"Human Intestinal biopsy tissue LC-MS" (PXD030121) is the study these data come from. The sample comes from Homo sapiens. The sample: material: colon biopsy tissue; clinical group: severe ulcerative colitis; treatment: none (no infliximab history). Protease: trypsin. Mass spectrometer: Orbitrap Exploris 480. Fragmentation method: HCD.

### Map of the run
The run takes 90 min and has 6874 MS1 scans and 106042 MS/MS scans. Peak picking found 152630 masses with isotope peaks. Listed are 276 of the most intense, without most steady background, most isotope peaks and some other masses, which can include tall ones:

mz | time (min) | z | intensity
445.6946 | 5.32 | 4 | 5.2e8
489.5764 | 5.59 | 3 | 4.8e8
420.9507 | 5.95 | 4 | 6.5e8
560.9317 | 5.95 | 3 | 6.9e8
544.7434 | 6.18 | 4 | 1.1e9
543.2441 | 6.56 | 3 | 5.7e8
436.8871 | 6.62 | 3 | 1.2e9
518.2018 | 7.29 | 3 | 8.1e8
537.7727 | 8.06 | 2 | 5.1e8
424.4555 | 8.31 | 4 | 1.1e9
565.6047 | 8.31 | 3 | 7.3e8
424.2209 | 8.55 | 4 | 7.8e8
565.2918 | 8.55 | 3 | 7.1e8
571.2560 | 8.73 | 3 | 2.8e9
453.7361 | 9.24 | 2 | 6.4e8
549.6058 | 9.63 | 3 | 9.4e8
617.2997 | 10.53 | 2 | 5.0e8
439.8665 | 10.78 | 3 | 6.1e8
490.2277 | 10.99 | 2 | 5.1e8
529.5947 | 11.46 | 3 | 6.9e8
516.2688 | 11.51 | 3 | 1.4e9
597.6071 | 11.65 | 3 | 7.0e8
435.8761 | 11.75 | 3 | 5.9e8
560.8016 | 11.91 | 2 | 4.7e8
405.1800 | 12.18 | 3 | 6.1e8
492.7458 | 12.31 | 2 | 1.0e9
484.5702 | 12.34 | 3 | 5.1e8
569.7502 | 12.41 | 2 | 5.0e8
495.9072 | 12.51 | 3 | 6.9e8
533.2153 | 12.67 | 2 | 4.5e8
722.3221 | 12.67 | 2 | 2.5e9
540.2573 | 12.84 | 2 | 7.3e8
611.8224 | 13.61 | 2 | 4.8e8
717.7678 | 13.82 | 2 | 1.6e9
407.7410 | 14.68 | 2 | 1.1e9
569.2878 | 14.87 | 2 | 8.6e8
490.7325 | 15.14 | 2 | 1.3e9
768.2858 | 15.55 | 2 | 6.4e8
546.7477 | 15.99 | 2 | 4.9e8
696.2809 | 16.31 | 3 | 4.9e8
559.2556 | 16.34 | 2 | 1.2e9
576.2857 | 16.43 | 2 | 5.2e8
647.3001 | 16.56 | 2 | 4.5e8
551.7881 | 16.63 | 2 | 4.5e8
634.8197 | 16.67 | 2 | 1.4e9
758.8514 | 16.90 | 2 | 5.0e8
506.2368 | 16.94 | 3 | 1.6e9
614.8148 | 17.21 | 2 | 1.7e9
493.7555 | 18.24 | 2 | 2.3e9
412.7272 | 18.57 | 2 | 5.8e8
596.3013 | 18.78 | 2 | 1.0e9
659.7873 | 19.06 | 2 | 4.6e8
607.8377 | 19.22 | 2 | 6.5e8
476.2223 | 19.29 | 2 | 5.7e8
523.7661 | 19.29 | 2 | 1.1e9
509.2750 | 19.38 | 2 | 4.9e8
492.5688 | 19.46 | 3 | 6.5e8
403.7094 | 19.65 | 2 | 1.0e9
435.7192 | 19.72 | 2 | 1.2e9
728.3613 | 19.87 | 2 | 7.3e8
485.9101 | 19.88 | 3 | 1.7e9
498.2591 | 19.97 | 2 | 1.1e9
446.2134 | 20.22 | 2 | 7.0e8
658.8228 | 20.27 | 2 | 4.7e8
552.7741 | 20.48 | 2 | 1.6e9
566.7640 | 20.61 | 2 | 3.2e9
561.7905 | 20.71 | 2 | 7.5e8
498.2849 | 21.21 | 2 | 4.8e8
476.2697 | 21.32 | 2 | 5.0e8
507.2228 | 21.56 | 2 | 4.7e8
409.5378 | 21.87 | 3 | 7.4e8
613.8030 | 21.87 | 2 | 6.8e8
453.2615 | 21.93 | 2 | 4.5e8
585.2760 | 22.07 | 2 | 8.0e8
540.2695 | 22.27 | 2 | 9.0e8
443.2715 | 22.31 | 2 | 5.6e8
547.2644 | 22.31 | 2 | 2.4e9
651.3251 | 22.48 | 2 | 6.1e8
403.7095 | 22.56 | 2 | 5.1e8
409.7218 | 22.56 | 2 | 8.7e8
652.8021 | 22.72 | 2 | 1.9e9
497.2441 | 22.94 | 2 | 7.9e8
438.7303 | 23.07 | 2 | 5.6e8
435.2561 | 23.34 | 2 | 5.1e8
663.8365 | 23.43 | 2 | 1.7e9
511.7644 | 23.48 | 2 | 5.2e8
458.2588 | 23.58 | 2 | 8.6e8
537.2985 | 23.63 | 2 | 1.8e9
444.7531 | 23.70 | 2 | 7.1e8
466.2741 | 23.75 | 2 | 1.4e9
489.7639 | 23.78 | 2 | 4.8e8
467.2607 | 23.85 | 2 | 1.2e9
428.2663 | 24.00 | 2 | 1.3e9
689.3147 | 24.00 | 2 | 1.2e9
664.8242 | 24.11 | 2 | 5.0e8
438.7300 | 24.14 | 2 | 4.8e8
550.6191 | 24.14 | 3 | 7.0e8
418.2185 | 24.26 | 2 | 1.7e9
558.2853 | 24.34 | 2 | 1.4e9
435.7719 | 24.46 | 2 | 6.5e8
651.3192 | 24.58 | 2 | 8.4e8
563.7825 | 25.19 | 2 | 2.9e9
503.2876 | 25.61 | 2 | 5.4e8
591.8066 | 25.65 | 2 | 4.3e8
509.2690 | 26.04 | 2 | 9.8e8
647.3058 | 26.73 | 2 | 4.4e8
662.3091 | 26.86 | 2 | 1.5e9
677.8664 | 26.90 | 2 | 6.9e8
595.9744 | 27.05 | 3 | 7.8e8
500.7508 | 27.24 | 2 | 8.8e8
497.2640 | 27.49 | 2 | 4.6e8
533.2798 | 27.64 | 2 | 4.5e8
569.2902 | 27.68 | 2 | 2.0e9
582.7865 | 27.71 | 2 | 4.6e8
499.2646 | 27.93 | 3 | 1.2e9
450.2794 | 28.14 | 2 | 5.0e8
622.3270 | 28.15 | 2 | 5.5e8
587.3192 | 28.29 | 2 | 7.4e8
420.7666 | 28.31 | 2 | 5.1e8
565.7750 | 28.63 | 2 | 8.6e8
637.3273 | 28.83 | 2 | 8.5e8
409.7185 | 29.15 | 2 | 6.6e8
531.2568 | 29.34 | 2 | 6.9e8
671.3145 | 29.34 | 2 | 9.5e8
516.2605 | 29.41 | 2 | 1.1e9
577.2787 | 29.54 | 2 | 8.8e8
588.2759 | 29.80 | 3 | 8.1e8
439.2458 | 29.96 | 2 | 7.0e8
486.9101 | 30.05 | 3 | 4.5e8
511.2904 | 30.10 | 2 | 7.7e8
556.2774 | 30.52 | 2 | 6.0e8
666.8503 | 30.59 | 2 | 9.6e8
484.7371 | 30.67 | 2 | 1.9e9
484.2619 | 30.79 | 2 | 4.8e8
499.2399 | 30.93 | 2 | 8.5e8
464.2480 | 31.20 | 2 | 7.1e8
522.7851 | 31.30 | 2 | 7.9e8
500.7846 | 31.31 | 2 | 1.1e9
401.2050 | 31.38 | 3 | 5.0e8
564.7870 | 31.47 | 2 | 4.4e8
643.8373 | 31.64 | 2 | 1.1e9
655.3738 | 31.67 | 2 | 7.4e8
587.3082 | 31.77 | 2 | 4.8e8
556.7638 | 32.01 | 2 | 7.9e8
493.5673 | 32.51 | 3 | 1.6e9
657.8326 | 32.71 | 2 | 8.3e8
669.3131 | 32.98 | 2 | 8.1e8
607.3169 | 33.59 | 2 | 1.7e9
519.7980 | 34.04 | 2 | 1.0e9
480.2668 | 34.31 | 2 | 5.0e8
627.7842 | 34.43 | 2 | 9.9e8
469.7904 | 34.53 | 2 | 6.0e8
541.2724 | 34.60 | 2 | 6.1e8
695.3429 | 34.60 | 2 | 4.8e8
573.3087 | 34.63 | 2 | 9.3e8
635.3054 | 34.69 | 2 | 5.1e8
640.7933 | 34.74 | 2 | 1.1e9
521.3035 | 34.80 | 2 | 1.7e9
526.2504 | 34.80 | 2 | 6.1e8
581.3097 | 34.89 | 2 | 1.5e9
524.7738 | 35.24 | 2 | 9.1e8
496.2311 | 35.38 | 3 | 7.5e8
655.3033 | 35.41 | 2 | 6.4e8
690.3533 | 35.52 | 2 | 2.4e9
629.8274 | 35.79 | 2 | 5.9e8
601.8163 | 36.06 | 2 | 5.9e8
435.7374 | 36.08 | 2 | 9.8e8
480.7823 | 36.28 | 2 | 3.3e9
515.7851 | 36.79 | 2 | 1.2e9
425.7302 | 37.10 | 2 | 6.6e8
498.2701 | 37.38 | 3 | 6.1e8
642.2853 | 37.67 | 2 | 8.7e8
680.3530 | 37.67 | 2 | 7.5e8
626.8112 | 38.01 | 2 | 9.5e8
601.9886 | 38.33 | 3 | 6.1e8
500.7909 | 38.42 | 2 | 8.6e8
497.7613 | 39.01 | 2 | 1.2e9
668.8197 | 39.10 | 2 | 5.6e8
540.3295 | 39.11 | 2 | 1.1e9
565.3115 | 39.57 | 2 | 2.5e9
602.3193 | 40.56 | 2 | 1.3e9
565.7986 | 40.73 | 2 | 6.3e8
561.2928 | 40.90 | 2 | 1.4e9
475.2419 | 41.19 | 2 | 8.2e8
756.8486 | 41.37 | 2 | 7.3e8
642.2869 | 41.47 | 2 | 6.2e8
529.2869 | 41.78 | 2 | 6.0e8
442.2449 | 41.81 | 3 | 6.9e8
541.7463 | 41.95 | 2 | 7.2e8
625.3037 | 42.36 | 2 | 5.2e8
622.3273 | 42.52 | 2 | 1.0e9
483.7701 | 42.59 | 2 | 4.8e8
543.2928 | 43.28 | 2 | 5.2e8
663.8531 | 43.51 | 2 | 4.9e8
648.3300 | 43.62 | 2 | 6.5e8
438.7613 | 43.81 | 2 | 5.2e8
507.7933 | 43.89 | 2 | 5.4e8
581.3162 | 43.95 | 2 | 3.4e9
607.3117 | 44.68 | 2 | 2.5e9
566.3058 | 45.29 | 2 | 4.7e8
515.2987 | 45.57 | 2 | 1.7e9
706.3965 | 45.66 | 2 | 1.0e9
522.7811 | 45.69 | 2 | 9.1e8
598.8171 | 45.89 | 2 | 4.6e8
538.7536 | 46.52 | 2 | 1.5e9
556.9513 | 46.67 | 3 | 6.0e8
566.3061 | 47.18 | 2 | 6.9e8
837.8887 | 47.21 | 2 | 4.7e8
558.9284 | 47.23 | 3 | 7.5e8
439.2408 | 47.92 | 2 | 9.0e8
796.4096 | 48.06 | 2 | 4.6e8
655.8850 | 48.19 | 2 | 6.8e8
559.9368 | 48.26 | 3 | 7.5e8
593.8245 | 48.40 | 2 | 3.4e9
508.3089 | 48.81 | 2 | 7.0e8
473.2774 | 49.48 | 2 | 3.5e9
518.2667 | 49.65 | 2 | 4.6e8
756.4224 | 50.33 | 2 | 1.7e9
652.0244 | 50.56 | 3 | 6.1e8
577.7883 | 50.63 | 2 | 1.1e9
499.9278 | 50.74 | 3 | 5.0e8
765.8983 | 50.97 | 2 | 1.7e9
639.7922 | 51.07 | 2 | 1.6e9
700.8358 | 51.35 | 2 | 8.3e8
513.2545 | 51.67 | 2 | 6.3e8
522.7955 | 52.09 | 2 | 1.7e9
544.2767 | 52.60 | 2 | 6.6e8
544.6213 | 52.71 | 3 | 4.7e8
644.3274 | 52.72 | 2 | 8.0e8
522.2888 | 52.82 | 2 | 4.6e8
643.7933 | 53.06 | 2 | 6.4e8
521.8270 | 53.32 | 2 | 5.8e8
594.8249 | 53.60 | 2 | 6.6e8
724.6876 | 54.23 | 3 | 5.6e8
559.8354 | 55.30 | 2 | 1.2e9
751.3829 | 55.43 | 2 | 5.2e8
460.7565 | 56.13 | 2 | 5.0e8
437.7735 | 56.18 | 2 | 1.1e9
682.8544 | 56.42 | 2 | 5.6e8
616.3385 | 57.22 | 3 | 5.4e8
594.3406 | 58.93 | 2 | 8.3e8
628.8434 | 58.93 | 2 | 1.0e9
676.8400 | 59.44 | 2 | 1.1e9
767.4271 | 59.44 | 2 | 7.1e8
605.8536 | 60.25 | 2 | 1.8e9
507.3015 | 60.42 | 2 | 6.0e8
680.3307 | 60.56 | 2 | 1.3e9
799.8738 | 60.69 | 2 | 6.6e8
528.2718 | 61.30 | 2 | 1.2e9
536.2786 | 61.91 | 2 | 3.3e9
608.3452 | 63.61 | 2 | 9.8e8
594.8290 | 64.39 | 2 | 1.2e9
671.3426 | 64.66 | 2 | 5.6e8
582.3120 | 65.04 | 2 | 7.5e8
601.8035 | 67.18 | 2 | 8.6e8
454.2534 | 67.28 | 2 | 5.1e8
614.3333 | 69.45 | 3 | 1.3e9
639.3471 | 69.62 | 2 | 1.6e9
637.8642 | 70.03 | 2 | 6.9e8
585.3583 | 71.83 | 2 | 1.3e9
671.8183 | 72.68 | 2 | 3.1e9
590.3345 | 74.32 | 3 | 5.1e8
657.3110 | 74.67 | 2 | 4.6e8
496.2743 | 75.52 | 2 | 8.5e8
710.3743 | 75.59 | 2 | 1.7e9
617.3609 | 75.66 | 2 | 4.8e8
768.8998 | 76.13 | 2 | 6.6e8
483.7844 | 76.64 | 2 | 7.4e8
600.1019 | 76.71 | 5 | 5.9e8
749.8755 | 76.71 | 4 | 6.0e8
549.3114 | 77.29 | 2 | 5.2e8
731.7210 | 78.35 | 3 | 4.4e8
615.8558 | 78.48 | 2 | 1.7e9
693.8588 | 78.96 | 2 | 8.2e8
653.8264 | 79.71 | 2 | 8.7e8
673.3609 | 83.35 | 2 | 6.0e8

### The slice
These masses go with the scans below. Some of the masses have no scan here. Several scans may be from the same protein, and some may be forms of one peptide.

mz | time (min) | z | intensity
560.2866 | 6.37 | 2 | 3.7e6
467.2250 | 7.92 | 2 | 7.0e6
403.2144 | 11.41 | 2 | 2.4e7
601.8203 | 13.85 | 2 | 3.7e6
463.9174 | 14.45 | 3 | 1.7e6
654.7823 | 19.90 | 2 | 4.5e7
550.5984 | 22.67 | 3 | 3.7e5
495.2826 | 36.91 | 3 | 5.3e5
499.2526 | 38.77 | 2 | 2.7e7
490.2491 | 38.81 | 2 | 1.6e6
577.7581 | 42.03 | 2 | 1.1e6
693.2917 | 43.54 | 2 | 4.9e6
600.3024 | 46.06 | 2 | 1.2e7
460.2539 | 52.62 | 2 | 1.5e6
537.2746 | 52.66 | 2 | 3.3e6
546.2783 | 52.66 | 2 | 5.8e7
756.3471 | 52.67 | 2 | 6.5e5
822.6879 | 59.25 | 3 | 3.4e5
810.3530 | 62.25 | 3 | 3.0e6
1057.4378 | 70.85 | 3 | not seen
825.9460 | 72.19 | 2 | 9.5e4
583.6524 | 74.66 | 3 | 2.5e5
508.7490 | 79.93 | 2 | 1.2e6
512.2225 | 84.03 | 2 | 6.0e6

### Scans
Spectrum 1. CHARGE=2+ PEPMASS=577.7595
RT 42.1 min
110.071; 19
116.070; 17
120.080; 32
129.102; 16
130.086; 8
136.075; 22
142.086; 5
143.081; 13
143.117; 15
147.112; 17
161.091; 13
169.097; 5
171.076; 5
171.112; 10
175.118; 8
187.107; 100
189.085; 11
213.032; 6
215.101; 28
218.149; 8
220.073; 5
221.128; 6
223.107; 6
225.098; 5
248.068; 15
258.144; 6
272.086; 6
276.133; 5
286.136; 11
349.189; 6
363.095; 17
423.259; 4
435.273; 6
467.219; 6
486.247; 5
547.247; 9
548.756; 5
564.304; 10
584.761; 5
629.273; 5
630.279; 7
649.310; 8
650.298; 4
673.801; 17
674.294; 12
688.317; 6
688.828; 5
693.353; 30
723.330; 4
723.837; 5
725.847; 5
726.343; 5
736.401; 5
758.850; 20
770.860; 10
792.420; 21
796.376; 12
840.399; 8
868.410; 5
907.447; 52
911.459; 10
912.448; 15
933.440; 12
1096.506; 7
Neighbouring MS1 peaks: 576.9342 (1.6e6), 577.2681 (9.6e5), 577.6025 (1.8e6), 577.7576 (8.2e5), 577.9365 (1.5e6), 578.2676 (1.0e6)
Peaks accounted for: 120.080 imm(F); 175.118 y1+; 220.073 a2+; 248.068 b2+; 363.095 b3+; 435.273 y3+; 693.353 y5+; 792.420 y6+; 907.447 y7+
Best hit: SC[Carbamidomethyl]DVEEIFR
Chance of being right: 0.99
Source protein: Caspase-1 (CASP1, P29466)

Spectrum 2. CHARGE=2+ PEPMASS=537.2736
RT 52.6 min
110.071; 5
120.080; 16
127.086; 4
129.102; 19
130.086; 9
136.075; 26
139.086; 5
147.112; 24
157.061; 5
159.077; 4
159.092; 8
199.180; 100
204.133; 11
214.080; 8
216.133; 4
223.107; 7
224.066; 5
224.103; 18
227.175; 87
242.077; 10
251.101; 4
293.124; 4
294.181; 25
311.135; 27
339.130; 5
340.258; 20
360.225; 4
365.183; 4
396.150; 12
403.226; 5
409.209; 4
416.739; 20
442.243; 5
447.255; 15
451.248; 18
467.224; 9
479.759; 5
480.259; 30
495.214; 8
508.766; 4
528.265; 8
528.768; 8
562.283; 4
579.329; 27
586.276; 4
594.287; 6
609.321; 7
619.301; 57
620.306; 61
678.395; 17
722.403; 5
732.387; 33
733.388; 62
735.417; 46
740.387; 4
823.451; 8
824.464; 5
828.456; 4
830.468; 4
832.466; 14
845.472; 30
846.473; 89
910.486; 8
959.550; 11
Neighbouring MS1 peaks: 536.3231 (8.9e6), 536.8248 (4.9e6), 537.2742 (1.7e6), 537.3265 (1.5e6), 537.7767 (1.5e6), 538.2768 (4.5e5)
Peaks accounted for: 120.080 imm(F); 129.102 y1-H2O+; 130.086 y1-NH3+; 147.112 y1+; 159.092 imm(W); 214.080 a3+; 224.066 b3-H2O+; 224.103 internal-S[Dehydrated]PG; 242.077 b3+; 294.181 y2+; 311.135 a4+; 339.130 b4+; 396.150 b5+; 416.739 y7++; 442.243 y8-H2O++; 451.248 y8++; 467.224 a6+; 480.259 y3+; 495.214 b6+; 508.766 y9++; 528.265 p-H2O++; 528.768 p-H2O++ M+1; 579.329 y4+; 594.287 b7+; 678.395 y5+; 735.417 y6+; 832.466 y7+
Best hit: GDS[Dehydrated]PGVVWFK
Chance of being right: 0.75
Next best: GD[Dehydrated]SPGVVWFK 0.15
Localization is not certain.
Source protein: Caspase-1 (CASP1, P29466)

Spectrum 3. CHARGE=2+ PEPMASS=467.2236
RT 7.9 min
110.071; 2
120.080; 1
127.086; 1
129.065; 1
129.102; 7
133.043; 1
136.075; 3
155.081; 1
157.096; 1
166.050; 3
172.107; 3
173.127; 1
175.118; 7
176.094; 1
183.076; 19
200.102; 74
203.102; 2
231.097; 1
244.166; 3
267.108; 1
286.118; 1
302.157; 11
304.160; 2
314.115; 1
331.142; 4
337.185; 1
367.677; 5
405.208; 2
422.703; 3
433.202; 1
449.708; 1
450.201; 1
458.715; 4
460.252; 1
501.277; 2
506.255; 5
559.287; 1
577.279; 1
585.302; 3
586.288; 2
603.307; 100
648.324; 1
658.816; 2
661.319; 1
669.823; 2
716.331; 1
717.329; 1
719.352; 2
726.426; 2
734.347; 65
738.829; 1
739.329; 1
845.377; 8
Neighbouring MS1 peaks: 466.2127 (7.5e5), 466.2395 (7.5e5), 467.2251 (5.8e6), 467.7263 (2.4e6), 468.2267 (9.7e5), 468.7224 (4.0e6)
Peaks accounted for: 172.107 a2+; 175.118 y1+; 183.076 b2-NH3+; 200.102 b2+; 203.102 internal-TT; 231.097 internal-TE; 302.157 y5++; 304.160 y2+; 314.115 b3-NH3+; 331.142 b3+; 367.677 y6++; 405.208 y3+; 422.703 y7-H2O++; 458.715 p-NH3++; 506.255 y4+; 585.302 y5-H2O+; 603.307 y5+; 716.331 y6-H2O+; 734.347 y6+; 845.377 y7-NH3+
Best hit: AQMPTTER
Chance of being right: 0.99
Source protein: Caspase-1 (CASP1, P29466)

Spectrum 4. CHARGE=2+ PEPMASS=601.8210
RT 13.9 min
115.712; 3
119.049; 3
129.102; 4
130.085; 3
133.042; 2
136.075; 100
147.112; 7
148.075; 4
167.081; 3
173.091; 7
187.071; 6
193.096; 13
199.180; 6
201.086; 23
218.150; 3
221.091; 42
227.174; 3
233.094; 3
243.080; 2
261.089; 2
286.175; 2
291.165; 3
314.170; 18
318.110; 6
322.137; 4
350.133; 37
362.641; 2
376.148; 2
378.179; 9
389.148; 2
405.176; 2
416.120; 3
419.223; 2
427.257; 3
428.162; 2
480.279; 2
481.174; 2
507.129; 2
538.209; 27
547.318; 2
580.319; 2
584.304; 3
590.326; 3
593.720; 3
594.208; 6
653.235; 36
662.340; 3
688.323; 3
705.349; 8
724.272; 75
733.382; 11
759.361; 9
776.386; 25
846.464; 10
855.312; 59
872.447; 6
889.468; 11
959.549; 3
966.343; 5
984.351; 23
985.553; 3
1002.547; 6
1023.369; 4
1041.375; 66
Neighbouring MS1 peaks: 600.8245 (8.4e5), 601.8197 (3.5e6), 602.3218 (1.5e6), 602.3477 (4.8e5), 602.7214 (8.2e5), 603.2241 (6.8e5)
Peaks accounted for: 129.102 y1-H2O+; 130.085 y1-NH3+; 147.112 y1+; 173.091 a2+; 201.086 b2+; 286.175 a3+; 291.165 y3+; 314.170 b3+; 419.223 y4+; 427.257 b4+; 480.279 b5-H2O+; 590.326 y5+; 688.323 y6-NH3+; 705.349 y6+; 759.361 y7-NH3+; 776.386 y7+; 872.447 y8-NH3+; 889.468 y8+; 1002.547 y9+
Best hit: AEIIADK[Carbamyl]QSGK
Chance of being right: 0.90
Source protein: Heterogeneous nuclear ribonucleoprotein A0 (HNRNPA0, Q13151)

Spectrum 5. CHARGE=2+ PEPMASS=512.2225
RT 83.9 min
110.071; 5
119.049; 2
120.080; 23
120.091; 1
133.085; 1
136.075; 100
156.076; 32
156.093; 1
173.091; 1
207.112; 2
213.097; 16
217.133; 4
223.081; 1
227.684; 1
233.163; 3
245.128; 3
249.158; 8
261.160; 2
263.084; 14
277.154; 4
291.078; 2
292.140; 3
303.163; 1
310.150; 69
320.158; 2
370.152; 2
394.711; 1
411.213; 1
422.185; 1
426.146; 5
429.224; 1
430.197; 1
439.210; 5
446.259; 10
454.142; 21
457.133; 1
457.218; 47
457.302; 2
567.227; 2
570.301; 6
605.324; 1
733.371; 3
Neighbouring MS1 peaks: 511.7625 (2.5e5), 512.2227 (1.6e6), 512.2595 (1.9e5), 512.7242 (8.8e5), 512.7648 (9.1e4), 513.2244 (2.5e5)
Peaks accounted for: 110.071 imm(H); 120.080 imm(F); 136.075 imm(Y); 156.076 y1+; 213.097 y2+; 217.133 internal-FP-CO; 233.163 internal-LF-CO; 245.128 internal-FP; 249.158 internal-YL-CO; 261.160 internal-LF; 263.084 a2+; 277.154 internal-YL; 291.078 b2+; 292.140 y3-H2O+; 310.150 y3+; 426.146 a3+; 439.210 y4-H2O+; 454.142 b3+; 457.218 y4+; 567.227 b4+; 570.301 y5+; 733.371 y6+
Best hit: C[Pyro-carbamidomethyl]FYLFPGH
Chance of being right: 0.75
Source protein: Caspase-1 (CASP1, P29466), if the peptide is right

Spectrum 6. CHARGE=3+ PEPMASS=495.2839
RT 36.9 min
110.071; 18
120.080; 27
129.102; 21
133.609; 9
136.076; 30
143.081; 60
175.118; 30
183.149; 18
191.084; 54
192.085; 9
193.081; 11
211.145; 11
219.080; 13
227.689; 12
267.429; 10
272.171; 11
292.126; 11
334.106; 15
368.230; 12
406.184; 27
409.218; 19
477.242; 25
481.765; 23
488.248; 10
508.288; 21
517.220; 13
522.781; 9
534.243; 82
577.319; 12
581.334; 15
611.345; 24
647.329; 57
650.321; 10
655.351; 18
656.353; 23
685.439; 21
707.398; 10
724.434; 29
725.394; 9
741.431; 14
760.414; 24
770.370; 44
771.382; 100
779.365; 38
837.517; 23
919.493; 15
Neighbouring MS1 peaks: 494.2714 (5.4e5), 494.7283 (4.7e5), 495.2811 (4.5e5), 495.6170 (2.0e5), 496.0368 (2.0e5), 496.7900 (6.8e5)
Peaks accounted for: 175.118 y1+; 368.230 internal-PK[Carbamyl]V; 406.184 y3+; 517.220 y4-NH3+; 534.243 y4+; 611.345 b5+; 647.329 y5+; 707.398 b6-NH3+; 724.434 b6+; 760.414 y6+; 837.517 b7+
Best hit: DKPK[Carbamyl]VIIIQAC[Carbamidomethyl]R
Chance of being right: 0.45
Next best: DK[Carbamyl]PKVIIIQAC[Carbamidomethyl]R 0.40
Localization is not certain.
Source protein: Caspase-1 (CASP1, P29466)

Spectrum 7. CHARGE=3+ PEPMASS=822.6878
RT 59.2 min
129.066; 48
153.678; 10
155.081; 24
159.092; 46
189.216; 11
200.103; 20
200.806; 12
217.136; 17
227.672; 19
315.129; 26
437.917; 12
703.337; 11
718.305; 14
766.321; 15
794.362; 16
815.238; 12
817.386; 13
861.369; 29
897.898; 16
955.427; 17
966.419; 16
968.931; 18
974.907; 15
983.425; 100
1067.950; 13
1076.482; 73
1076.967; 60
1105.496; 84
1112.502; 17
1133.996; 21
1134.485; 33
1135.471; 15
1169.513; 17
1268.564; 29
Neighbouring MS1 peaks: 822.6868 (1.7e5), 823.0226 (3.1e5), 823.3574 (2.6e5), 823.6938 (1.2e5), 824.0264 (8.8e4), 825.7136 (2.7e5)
Peaks accounted for: 129.066 b2+; 159.092 imm(W); 200.103 b3+; 315.129 b4+; 766.321 y6+; 897.898 y14++; 966.419 b17++; 974.907 y16-NH3++; 983.425 y16++; 1067.950 y17-NH3++; 1076.482 y17++; 1105.496 y9+; 1133.996 y18++; 1169.513 y19++; 1268.564 y10+
Best hit: GAADWGNNFQHYPELC[Carbamidomethyl]AC[Carbamidomethyl]LDK
Chance of being right: 0.90
Source protein: Tetraspanin-8 (TSPAN8, P19075)

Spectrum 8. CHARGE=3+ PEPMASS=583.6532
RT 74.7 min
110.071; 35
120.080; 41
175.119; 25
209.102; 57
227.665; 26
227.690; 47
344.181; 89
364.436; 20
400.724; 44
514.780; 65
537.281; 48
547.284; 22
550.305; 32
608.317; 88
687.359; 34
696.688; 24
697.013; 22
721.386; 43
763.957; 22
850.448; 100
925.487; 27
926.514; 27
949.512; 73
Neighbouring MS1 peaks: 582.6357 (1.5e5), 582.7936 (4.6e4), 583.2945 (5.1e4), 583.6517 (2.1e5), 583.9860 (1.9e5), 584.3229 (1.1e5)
Peaks accounted for: 110.071 imm(H); 175.119 y1+; 209.102 b2+; 344.181 b6++; 400.724 b7++; 514.780 b9++; 537.281 y4+; 550.305 b5+; 608.317 y5+; 687.359 b6+; 721.386 y6+; 850.448 y7+; 949.512 y8+
Best hit: AHDILHLVELAAQYR
Chance of being right: 0.99
Source protein: 8-oxo-dGDP phosphatase NUDT18 (NUDT18, Q6ZVK8)

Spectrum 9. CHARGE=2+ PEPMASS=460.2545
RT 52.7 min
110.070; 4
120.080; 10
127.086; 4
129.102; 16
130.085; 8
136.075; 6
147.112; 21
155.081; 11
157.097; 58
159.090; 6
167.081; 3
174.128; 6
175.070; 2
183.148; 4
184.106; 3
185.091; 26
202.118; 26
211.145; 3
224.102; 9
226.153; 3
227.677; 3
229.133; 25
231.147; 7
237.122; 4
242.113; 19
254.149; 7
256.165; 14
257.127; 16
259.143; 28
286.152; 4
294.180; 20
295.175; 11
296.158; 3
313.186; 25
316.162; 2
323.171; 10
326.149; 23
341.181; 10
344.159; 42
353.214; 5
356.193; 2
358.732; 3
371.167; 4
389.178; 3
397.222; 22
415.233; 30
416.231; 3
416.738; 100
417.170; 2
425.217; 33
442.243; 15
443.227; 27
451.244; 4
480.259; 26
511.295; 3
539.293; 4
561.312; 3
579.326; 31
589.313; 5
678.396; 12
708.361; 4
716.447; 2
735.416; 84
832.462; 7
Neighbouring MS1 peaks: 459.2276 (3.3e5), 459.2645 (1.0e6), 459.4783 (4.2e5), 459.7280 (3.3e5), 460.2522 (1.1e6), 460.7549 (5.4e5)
Peaks accounted for: 120.080 imm(F); 127.086 internal-PG-CO; 129.102 y1-H2O+; 130.085 y1-NH3+; 147.112 y1+; 155.081 internal-PG; 157.097 a2+; 159.090 imm(W); 167.081 b2-H2O+; 185.091 b2+; 224.102 b3-H2O+; 242.113 b3+; 254.149 internal-PGV; 256.165 internal-GVV; 286.152 internal-VW; 294.180 y2+; 313.186 a4+; 323.171 b4-H2O+; 341.181 b4+; 353.214 internal-PGVV; 416.738 y7++; 442.243 internal-GVVW; 451.244 p-H2O++; 480.259 y3+; 539.293 internal-PGVVW; 561.312 y4-H2O+; 579.326 y4+; 678.396 y5+; 735.416 y6+; 832.462 y7+
Best hit: SPGVVWFK
Chance of being right: 0.99
Source protein: Caspase-1 (CASP1, P29466)

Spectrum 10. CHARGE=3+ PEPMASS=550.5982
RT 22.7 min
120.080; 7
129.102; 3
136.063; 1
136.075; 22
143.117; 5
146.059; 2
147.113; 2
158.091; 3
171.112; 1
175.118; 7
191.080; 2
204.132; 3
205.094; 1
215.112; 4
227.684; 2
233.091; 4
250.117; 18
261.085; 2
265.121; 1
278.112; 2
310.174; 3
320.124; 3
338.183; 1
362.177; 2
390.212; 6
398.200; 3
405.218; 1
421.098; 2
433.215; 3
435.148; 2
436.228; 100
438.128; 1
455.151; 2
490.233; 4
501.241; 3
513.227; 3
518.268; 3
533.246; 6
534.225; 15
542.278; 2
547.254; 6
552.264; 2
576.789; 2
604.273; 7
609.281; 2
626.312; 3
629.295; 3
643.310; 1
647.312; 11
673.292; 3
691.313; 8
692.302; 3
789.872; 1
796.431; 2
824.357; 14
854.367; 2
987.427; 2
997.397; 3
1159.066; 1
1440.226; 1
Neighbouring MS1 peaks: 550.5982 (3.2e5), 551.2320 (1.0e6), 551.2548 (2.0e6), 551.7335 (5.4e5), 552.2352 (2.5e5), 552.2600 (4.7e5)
Peaks accounted for: 136.075 imm(Y); 143.117 a2+; 158.091 y1-NH3+; 171.112 b2+; 175.118 y1+; 265.121 y7-H2O++; 398.200 internal-PK[Carbamyl]E; 433.215 y5+; 490.233 y6+; 513.227 internal-PK[Carbamyl]ED; 547.254 y7+; 552.264 b10++; 604.273 y8+; 609.281 b12++; 626.312 internal-PK[Carbamyl]EDI; 629.295 b13-NH3++; 673.292 y9-H2O+; 691.313 y9+; 789.872 y16++; 796.431 b7+; 854.367 y10+
Best hit: AVPK[Carbamyl]EDIYSGGGGGGSR
Chance of being right: 0.85
Source protein: Heterogeneous nuclear ribonucleoprotein A0 (HNRNPA0, Q13151)

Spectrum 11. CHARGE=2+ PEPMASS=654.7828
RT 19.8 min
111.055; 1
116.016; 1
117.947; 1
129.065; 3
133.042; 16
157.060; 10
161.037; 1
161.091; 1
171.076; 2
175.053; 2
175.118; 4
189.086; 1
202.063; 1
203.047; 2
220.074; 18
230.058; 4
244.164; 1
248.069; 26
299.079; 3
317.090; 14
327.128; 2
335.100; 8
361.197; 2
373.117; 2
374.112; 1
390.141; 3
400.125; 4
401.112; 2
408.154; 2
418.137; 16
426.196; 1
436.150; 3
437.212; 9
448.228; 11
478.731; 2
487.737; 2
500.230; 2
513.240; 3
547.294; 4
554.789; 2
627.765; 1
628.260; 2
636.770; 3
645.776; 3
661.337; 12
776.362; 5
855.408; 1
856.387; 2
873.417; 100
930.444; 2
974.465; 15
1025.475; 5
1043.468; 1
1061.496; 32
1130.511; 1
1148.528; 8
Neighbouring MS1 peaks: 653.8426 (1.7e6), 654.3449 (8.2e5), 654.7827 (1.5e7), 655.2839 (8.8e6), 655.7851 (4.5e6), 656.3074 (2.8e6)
Peaks accounted for: 133.042 a1+; 161.091 internal-ST-CO; 171.076 internal-ST-H2O; 175.118 y1+; 189.086 internal-ST; 220.074 a2+; 230.058 b2-H2O+; 248.069 b2+; 317.090 b3-H2O+; 327.128 internal-PDN; 335.100 b3+; 361.197 y2+; 408.154 a4+; 418.137 b4-H2O+; 426.196 internal-PDNV; 436.150 b4+; 437.212 y7++; 448.228 y3+; 478.731 y8-H2O++; 487.737 y8++; 547.294 y4+; 645.776 p-H2O++; 661.337 y5+; 776.362 y6+; 855.408 y7-H2O+; 856.387 y7-NH3+; 873.417 y7+; 974.465 y8+; 1061.496 y9+; 1130.511 y10-H2O+; 1148.528 y10+
Best hit: C[Carbamidomethyl]SSTPDNVSWR
Chance of being right: 0.99
Source protein: Caspase-1 (CASP1, P29466)

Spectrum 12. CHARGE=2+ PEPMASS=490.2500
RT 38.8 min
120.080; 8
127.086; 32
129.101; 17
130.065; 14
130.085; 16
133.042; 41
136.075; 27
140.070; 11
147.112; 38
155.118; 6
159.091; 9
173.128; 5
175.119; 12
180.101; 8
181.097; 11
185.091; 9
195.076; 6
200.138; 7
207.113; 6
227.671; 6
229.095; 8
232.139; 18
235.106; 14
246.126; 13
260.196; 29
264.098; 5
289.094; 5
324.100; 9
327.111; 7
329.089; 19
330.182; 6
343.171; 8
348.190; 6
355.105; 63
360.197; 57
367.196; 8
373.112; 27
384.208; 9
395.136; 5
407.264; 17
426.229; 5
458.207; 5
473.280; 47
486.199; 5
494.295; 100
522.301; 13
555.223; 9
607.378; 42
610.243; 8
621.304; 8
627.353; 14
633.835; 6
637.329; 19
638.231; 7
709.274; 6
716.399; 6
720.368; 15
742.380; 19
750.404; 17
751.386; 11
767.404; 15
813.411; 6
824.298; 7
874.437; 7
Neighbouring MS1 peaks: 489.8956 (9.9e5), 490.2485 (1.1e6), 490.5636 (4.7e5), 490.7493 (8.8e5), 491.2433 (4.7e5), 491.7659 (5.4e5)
Peaks accounted for: 120.080 imm(F); 129.101 y1-H2O+; 130.085 y1-NH3+; 133.042 imm(C(cam)); 147.112 y1+; 185.091 a2+; 195.076 b2-H2O+; 260.196 y2+; 330.182 internal-ISF-H2O; 348.190 internal-ISF; 355.105 b3-H2O+; 373.112 b3+; 384.208 y6++; 407.264 y3+; 458.207 a4+; 486.199 b4+; 494.295 y4+; 555.223 b5-H2O+; 607.378 y5+; 767.404 y6+
Best hit: [Glu->pyro-Glu]-ETC[Carbamidomethyl]ISFIK
Chance of being right: 0.75
Source protein: Tetraspanin-8 (TSPAN8, P19075), if the peptide is right

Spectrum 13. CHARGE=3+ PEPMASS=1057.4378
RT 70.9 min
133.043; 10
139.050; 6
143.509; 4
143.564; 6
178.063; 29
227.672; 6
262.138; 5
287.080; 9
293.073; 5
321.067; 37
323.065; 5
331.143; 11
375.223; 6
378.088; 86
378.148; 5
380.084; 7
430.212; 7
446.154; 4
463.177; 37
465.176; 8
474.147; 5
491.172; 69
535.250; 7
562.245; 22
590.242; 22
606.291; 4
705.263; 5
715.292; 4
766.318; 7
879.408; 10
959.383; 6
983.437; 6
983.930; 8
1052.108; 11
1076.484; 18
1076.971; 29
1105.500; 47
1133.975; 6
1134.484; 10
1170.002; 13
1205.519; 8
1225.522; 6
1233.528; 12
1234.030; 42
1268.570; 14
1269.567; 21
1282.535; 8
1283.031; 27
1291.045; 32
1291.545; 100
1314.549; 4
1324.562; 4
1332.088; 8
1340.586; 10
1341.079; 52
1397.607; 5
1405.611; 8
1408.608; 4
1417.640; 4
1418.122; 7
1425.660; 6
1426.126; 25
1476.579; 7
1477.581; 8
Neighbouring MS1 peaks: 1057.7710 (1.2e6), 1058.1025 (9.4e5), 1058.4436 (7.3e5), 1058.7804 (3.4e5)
Peaks accounted for: 133.043 a1+; 262.138 y2+; 293.073 a2+; 321.067 b2+; 331.143 internal-C[Carbamidomethyl]GL; 375.223 y3+; 378.088 b3+; 430.212 internal-C[Carbamidomethyl]GLV; 463.177 a4+; 491.172 b4+; 535.250 y4+; 562.245 a5+; 590.242 b5+; 606.291 y5+; 766.318 y6+; 879.408 y7+; 983.930 y16++; 1076.971 y17++; 1105.500 y9+; 1134.484 y18++; 1170.002 y19++; 1205.519 y20++; 1225.522 y21-NH3++; 1234.030 y21++; 1268.570 y10+; 1269.567 y10+ M+1; 1282.535 y22-NH3++; 1283.031 b22++; 1291.045 y22++; 1332.088 y23-NH3++; 1340.586 y23++; 1405.611 y11+; 1425.660 y25++
Best hit: C[Carbamidomethyl]C[Carbamidomethyl]GLVNGAADWGN[Deamidated]NFQHYPELC[Carbamidomethyl]AC[Carbamidomethyl]LDK
Chance of being right: 0.40
Next best: C[Carbamidomethyl]C[Carbamidomethyl]GLVNGAADWGNN[Deamidated]FQHYPELC[Carbamidomethyl]AC[Carbamidomethyl]LDK 0.40; C[Carbamidomethyl]C[Carbamidomethyl]GLVN[Deamidated]GAADWGNNFQHYPELC[Carbamidomethyl]AC[Carbamidomethyl]LDK 0.05
Localization is not certain.
Source protein: Tetraspanin-8 (TSPAN8, P19075)

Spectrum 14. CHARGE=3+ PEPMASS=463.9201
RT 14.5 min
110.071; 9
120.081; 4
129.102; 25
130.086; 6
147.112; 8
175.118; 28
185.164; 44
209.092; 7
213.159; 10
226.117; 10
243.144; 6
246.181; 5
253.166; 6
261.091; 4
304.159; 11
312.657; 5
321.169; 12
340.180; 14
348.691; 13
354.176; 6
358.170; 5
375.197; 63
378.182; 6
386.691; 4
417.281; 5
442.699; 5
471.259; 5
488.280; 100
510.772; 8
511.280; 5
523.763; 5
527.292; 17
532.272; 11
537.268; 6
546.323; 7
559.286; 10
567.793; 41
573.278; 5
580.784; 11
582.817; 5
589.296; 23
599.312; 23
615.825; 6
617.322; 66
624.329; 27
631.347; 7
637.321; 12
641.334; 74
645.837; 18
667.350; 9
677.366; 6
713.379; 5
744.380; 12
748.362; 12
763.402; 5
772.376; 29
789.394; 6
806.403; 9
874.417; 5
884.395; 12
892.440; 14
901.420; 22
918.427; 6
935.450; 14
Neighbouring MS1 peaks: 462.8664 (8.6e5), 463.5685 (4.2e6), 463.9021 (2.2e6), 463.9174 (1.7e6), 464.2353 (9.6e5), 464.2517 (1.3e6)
Peaks accounted for: 129.102 y1-H2O+; 130.086 y1-NH3+; 147.112 y1+; 185.164 a2+; 213.159 b2+; 246.181 y2+; 417.281 y3+; 523.763 y8-NH3++; 532.272 y8++; 546.323 y4+; 580.784 y9-NH3++; 589.296 y9++; 637.321 y10-NH3++; 645.837 y10++; 677.366 y5+; 713.379 b6+; 806.403 y6+; 918.427 y7-NH3+; 935.450 y7+
Best hit: VLNKEEMEK[Carbamyl]VK
Chance of being right: 0.90
Source protein: Caspase-1 (CASP1, P29466)

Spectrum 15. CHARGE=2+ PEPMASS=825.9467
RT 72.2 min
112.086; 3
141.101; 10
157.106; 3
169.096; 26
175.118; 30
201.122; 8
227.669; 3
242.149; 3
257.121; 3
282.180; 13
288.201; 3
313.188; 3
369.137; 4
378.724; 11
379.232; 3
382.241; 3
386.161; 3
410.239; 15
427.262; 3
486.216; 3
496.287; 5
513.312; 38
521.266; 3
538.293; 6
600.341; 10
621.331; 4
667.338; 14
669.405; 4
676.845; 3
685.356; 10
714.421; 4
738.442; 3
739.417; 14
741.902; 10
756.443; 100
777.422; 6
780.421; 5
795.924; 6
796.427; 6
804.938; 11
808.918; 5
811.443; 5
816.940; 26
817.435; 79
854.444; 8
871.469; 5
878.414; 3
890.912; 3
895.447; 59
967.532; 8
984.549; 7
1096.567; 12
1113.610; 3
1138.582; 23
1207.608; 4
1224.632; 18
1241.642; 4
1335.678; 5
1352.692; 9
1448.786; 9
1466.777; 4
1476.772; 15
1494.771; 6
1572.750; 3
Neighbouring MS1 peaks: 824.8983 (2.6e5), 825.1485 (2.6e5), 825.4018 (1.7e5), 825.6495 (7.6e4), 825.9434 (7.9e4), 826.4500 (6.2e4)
Peaks accounted for: 112.086 imm(R-NH3); 141.101 a2+; 157.106 y1-H2O+; 169.096 b2+; 175.118 y1+; 242.149 internal-LQ; 257.121 internal-QQ; 282.180 b3+; 288.201 y2+; 313.188 internal-ALQ; 382.241 a4+; 410.239 b4+; 486.216 internal-QELD; 496.287 y4-NH3+; 513.312 y4+; 521.266 b5-NH3+; 538.293 b5+; 621.331 y10++; 667.338 b6+; 669.405 y5+; 676.845 y11-NH3++; 685.356 y11++; 738.442 y6-H2O+; 739.417 y6-NH3+; 741.902 y12++; 756.443 y6+; 777.422 y13++; 780.421 b7+; 816.940 p-H2O++; 817.435 p-NH3++; 854.444 y7-NH3+; 871.469 y7+; 878.414 b8-NH3+; 895.447 b8+; 967.532 y8-NH3+; 984.549 y8+; 1096.567 y9-NH3+; 1138.582 b10+; 1224.632 y10-NH3+; 1241.642 y10+; 1352.692 y11-NH3+; 1448.786 a13+; 1476.772 b13+
Best hit: PALQQELDSRPQLR
Chance of being right: 0.99
Source protein: Isochorismatase domain-containing protein 2 (ISOC2, Q96AB3)

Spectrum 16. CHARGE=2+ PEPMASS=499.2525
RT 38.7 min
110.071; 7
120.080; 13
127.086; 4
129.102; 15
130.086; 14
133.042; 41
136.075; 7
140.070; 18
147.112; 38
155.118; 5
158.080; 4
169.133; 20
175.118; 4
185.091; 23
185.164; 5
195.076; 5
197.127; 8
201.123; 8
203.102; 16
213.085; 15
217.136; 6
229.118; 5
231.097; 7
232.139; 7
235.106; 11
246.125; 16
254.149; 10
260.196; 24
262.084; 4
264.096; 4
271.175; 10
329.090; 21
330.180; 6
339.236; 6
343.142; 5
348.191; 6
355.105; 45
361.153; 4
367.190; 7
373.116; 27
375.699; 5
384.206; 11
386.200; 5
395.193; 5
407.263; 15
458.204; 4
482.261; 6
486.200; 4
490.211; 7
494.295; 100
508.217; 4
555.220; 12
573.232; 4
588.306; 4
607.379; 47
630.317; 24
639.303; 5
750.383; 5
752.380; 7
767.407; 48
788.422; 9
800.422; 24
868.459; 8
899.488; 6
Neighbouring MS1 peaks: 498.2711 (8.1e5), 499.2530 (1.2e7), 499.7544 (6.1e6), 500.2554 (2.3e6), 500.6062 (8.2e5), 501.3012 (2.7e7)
Peaks accounted for: 120.080 imm(F); 129.102 y1-H2O+; 130.086 y1-NH3+; 133.042 imm(C(cam)); 147.112 y1+; 201.123 internal-IS; 203.102 a2+; 213.085 b2-H2O+; 231.097 b2+; 235.106 internal-SF; 260.196 y2+; 262.084 internal-TC[Carbamidomethyl]; 330.180 internal-ISF-H2O; 343.142 internal-C[Carbamidomethyl]IS-H2O; 348.191 internal-ISF; 361.153 internal-C[Carbamidomethyl]IS; 373.116 b3-H2O+; 375.699 y6-NH3++; 384.206 y6++; 407.263 y3+; 486.200 b4-H2O+; 494.295 y4+; 508.217 internal-C[Carbamidomethyl]ISF; 573.232 b5-H2O+; 607.379 y5+; 750.383 y6-NH3+; 767.407 y6+; 868.459 y7+
Best hit: ETC[Carbamidomethyl]ISFIK
Chance of being right: 0.99
Source protein: Tetraspanin-8 (TSPAN8, P19075)

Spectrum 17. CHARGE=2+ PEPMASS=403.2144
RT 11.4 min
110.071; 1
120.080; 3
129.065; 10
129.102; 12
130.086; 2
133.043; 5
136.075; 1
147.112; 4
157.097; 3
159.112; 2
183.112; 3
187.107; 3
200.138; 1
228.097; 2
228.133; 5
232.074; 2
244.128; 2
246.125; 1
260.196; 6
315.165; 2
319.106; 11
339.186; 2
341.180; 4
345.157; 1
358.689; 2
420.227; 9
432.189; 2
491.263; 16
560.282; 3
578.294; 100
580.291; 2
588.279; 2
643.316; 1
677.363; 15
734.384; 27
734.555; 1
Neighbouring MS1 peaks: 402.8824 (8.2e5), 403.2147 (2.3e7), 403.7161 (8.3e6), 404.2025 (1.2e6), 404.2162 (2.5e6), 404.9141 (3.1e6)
Peaks accounted for: 129.065 b2+; 129.102 y1-H2O+; 130.086 y1-NH3+; 133.043 imm(C(cam)); 147.112 y1+; 157.097 internal-GV; 159.112 internal-VS-CO; 187.107 internal-VS; 200.138 a3+; 228.133 b3+; 232.074 internal-AC[Carbamidomethyl]; 244.128 internal-GVS; 260.196 y2+; 315.165 b4+; 319.106 internal-SAC[Carbamidomethyl]; 339.186 y6++; 345.157 internal-AC[Carbamidomethyl]I; 358.689 y7-H2O++; 420.227 y3+; 432.189 internal-SAC[Carbamidomethyl]I; 491.263 y4+; 560.282 y5-H2O+; 578.294 y5+; 677.363 y6+; 734.384 y7+
Best hit: AGVSAC[Carbamidomethyl]IK
Chance of being right: 0.99
Source protein: Tetraspanin-8 (TSPAN8, P19075)

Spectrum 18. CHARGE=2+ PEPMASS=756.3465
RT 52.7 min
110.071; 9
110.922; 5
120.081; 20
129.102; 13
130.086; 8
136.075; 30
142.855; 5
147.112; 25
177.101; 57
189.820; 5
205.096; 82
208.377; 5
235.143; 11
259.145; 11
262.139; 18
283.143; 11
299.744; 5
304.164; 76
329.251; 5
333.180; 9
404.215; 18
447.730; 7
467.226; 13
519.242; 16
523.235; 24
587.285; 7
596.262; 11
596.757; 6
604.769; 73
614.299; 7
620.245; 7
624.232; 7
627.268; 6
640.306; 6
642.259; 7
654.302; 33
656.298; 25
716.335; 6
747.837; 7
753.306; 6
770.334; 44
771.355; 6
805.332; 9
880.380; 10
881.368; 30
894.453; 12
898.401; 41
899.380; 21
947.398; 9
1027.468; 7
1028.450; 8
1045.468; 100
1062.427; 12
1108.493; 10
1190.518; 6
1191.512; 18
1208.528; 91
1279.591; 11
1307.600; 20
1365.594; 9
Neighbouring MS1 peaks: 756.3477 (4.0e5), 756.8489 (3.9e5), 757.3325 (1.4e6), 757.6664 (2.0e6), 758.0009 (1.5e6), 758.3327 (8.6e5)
Peaks accounted for: 110.071 imm(H); 120.081 imm(F); 129.102 y1-H2O+; 130.086 y1-NH3+; 136.075 imm(Y); 147.112 y1+; 177.101 a2+; 205.096 b2+; 262.139 y2+; 304.164 b3+; 333.180 y3+; 404.215 y4+; 467.226 b4+; 519.242 y5+; 523.235 y9++; 596.262 y10-NH3++; 604.769 y10++; 614.299 b5+; 654.302 y11++; 656.298 y6+; 747.837 p-NH3++; 753.306 y7-NH3+; 770.334 y7+; 880.380 y8-H2O+; 881.368 y8-NH3+; 898.401 y8+; 1027.468 y9-H2O+; 1028.450 y9-NH3+; 1045.468 y9+; 1108.493 b9+; 1190.518 y10-H2O+; 1191.512 y10-NH3+; 1208.528 y10+; 1307.600 y11+; 1365.594 b12+
Best hit: GFVYFQNHDAADK
Chance of being right: 0.99
Source protein: Heterogeneous nuclear ribonucleoprotein A0 (HNRNPA0, Q13151)

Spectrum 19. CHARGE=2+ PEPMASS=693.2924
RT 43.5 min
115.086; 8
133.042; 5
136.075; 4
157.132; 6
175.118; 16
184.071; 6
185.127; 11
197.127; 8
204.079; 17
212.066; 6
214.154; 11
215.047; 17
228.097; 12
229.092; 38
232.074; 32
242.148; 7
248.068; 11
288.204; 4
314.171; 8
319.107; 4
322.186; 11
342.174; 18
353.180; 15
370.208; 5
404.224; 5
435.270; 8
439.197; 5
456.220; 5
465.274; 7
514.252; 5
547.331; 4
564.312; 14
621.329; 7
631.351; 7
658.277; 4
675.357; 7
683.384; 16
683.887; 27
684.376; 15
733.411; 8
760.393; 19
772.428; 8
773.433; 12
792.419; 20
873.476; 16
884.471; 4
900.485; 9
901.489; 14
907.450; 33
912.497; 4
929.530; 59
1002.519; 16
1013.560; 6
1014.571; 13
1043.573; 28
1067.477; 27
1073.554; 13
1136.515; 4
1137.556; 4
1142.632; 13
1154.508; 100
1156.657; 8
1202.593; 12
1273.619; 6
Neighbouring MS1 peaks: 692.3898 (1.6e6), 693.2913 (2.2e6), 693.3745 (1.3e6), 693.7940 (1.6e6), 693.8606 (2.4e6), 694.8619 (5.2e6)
Relative to scan 1, the neutral mass is about 231.07 Da heavier. The peaks in common include scan 1's y1+, y3+, y6+ and y7+.
Peaks accounted for: 133.042 imm(C(cam)); 175.118 y1+; 204.079 a2+; 232.074 b2+; 319.107 b3+; 322.186 y2+; 435.270 y3+; 564.312 y4+; 792.419 y6+; 907.450 y7+; 1067.477 y8+; 1154.508 y9+
Best hit: AC[Carbamidomethyl]SC[Carbamidomethyl]DVEEIFR
Chance of being right: 0.99
Source protein: Caspase-1 (CASP1, P29466)

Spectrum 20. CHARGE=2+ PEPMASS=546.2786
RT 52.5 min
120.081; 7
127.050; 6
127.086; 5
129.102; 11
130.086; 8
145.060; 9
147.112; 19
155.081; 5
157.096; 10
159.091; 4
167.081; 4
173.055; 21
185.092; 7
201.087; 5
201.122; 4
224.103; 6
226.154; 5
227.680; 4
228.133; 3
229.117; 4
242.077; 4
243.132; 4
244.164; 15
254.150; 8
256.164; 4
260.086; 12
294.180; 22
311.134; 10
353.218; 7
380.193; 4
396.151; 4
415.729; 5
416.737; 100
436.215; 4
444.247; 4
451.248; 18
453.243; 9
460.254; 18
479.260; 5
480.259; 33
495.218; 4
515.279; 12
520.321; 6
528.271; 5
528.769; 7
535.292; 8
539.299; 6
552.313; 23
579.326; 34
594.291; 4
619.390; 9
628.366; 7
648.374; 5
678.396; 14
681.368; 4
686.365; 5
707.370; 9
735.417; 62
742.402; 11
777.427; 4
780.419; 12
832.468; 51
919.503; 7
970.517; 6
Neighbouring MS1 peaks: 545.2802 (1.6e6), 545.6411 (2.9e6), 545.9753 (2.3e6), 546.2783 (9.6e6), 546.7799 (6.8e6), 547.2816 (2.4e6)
Compared with scan 9, this peptide measures about 172.05 Da heavier. Shared peaks include that scan's y1+, y2+, y3+, y4+, y5+, y6+, y7+ and y7++.
Peaks accounted for: 120.081 imm(F); 127.086 internal-PG-CO; 129.102 y1-H2O+; 130.086 y1-NH3+; 145.060 a2+; 147.112 y1+; 155.081 internal-PG; 157.096 internal-GV; 159.091 imm(W); 167.081 internal-SP-H2O; 173.055 b2+; 185.092 internal-SP; 242.077 b3-H2O+; 254.150 internal-PGV; 256.164 internal-GVV; 260.086 b3+; 294.180 y2+; 353.218 internal-PGVV; 396.151 b5-H2O+; 416.737 y7++; 451.248 y8-H2O++; 460.254 y8++; 480.259 y3+; 495.218 b6-H2O+; 539.299 internal-PGVVW; 579.326 y4+; 594.291 b7-H2O+; 678.396 y5+; 686.365 internal-PGVVWF; 735.417 y6+; 832.468 y7+; 919.503 y8+
Best hit: GDSPGVVWFK
Chance of being right: 0.99
Source protein: Caspase-1 (CASP1, P29466)

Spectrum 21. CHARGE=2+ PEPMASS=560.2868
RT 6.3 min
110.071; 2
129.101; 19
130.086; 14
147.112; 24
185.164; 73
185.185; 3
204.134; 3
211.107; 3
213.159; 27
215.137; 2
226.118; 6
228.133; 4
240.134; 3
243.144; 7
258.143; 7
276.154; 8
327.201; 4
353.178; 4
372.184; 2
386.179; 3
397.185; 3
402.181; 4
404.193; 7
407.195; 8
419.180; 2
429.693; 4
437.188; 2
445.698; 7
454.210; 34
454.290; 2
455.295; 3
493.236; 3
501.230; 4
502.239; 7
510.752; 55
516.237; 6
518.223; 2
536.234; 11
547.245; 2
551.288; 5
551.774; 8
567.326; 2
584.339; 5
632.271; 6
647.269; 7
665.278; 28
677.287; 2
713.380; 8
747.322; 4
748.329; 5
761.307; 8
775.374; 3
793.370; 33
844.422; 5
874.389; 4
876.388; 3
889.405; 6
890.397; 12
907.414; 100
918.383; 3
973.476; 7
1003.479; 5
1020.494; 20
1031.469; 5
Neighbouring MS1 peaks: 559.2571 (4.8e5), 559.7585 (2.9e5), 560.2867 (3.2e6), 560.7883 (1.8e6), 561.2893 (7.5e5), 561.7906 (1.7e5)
Compared with scan 14, the neutral mass is about 270.18 Da lighter. Recurring here: scan 14's b2+, b6+ and y1+. Shifted by that mass, divided by the ion's charge: that scan's y5+ to 407.195 (y3+ here), y6+ to 536.234 (y4+ here), y7+ to 665.278 (y5+ here), y8++ to 397.185 (y6++ here), y9++ to 454.210 (y7++ here).
Peaks accounted for: 129.101 y1-H2O+; 130.086 y1-NH3+; 147.112 y1+; 185.164 a2+; 213.159 b2+; 228.133 internal-LN; 243.144 internal-NK; 258.143 y2-H2O+; 276.154 y2+; 327.201 b3+; 372.184 internal-NKE; 397.185 y6++; 407.195 y3+; 445.698 y7-NH3++; 454.210 y7++; 455.295 b4+; 501.230 internal-NKEE; 502.239 y8-NH3++; 510.752 y8++; 518.223 y4-H2O+; 536.234 y4+; 551.288 p-H2O++; 551.774 p-NH3++; 584.339 b5+; 647.269 y5-H2O+; 665.278 y5+; 713.380 b6+; 793.370 y6+; 844.422 b7+; 889.405 y7-H2O+; 890.397 y7-NH3+; 907.414 y7+; 1003.479 y8-NH3+; 1020.494 y8+
Best hit: VLNKEEMEK
Chance of being right: 0.99
Source protein: Caspase-1 (CASP1, P29466)

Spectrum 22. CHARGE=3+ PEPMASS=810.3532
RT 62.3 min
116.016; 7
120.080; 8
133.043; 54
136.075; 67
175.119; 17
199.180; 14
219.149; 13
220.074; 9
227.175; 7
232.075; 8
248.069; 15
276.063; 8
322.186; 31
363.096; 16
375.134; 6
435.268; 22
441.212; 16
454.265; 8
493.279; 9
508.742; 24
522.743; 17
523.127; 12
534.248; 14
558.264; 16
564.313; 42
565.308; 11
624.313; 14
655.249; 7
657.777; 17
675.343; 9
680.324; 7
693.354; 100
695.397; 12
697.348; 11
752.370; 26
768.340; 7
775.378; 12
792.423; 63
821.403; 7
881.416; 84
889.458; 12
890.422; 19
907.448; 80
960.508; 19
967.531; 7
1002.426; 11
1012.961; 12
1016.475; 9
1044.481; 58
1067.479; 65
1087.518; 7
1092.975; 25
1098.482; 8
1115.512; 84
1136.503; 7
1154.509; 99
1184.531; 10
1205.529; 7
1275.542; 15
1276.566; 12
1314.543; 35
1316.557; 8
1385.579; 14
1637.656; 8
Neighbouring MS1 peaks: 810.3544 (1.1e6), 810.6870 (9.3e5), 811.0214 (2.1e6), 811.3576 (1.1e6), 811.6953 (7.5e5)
Against scan 19, the neutral mass is about 1043.47 Da heavier. Recurring here: that scan's y1+, y2+, y3+, y4+, y6+, y7+, y8+ and y9+. Shifted by that mass: that scan's b2+ to 1275.542 (b10+ here).
Peaks accounted for: 120.080 imm(F); 133.043 imm(C(cam)); 136.075 imm(Y); 175.119 y1+; 199.180 a2+; 220.074 internal-C[Carbamidomethyl]S-CO; 227.175 b2+; 232.075 internal-AC[Carbamidomethyl]; 248.069 internal-C[Carbamidomethyl]S; 276.063 internal-C[Carbamidomethyl]D; 322.186 y2+; 363.096 internal-SC[Carbamidomethyl]D; 375.134 internal-C[Carbamidomethyl]DV; 435.268 y3+; 441.212 b7++; 493.279 b4+; 522.743 b8++; 523.127 internal-C[Carbamidomethyl]SC[Carbamidomethyl]D; 534.248 y8++; 558.264 b9++; 564.313 y4+; 624.313 b5+; 657.777 y10++; 675.343 y5-H2O+; 693.354 y5+; 752.370 b6+; 792.423 y6+; 881.416 b7+; 890.422 y7-NH3+; 907.448 y7+; 1044.481 b8+; 1067.479 y8+; 1087.518 a9+; 1098.482 b9-NH3+; 1115.512 b9+; 1136.503 y9-H2O+; 1154.509 y9+; 1275.542 b10+; 1314.543 y10+; 1385.579 y11+
Best hit: LIEHMQEYAC[Carbamidomethyl]SC[Carbamidomethyl]DVEEIFR
Chance of being right: 0.99
Source protein: Caspase-1 (CASP1, P29466)

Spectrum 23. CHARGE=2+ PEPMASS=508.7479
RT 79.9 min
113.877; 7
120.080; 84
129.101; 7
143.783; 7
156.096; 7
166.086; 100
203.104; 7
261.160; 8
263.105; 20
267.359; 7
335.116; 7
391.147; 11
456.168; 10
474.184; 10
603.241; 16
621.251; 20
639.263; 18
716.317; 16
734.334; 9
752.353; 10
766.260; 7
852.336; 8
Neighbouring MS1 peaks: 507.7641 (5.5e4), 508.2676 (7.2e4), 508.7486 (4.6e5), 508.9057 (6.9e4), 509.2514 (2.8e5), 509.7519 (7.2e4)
Peaks accounted for: 120.080 imm(F); 166.086 y1+; 261.160 internal-FL; 391.147 b4+; 474.184 b5-H2O+; 621.251 b6-H2O+; 639.263 b6+; 734.334 b7-H2O+; 752.353 b7+
Best hit: TSDSTFLVF
Chance of being right: 0.99
Source protein: Caspase-1 (CASP1, P29466)

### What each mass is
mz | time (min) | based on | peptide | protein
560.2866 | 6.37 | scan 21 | VLNKEEMEK | CASP1
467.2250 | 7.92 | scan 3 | AQMPTTER | CASP1
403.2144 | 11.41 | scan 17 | AGVSAC[Carbamidomethyl]IK | TSPAN8
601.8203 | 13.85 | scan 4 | AEIIADK[Carbamyl]QSGK | HNRNPA0
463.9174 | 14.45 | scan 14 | VLNKEEMEK[Carbamyl]VK | CASP1
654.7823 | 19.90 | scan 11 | C[Carbamidomethyl]SSTPDNVSWR | CASP1
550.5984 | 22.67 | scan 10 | AVPK[Carbamyl]EDIYSGGGGGGSR | HNRNPA0
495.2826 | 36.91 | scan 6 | DKPK[Carbamyl]VIIIQAC[Carbamidomethyl]R (site uncertain) | CASP1
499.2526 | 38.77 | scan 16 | ETC[Carbamidomethyl]ISFIK | TSPAN8
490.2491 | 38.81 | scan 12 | [Glu->pyro-Glu]-ETC[Carbamidomethyl]ISFIK (uncertain) | TSPAN8, if the peptide is right
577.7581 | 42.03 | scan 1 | SC[Carbamidomethyl]DVEEIFR | CASP1
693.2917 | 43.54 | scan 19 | AC[Carbamidomethyl]SC[Carbamidomethyl]DVEEIFR | CASP1
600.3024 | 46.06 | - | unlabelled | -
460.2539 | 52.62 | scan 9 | SPGVVWFK | CASP1
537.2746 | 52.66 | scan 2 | GDS[Dehydrated]PGVVWFK (site uncertain) | CASP1
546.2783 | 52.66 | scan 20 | GDSPGVVWFK | CASP1
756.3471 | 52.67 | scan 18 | GFVYFQNHDAADK | HNRNPA0
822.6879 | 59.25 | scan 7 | GAADWGNNFQHYPELC[Carbamidomethyl]AC[Carbamidomethyl]LDK | TSPAN8
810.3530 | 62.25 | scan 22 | LIEHMQEYAC[Carbamidomethyl]SC[Carbamidomethyl]DVEEIFR | CASP1
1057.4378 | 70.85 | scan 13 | C[Carbamidomethyl]C[Carbamidomethyl]GLVNGAADWGN[Deamidated]NFQHYPELC[Carbamidomethyl]AC[Carbamidomethyl]LDK (site uncertain) | TSPAN8
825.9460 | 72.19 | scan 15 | PALQQELDSRPQLR | ISOC2
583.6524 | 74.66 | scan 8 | AHDILHLVELAAQYR | NUDT18
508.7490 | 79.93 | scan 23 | TSDSTFLVF | CASP1
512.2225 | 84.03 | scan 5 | C[Pyro-carbamidomethyl]FYLFPGH (uncertain) | CASP1, if the peptide is right

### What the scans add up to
- Scans 1, 2, 3, 6, 9, 11, 14, 19, 20, 21, 22 and 23: 11 peptides of Caspase-1 (CASP1, P29466). These scans cover residues 34-44, 226-234, 275-296, 331-341, 353-371 and 384-391 of its 404 residues. Scan 5 may belong here too.
- Scans 4, 10 and 18: 3 peptides of Heterogeneous nuclear ribonucleoprotein A0 (HNRNPA0, Q13151). These scans cover residues 127-137, 142-154 and 173-189 of its 305 residues.
- Scans 7, 13, 16 and 17: 4 peptides of Tetraspanin-8 (TSPAN8, P19075). These scans cover residues 2-9, 151-177 and 192-199 of its 237 residues. Scan 12 may belong here too.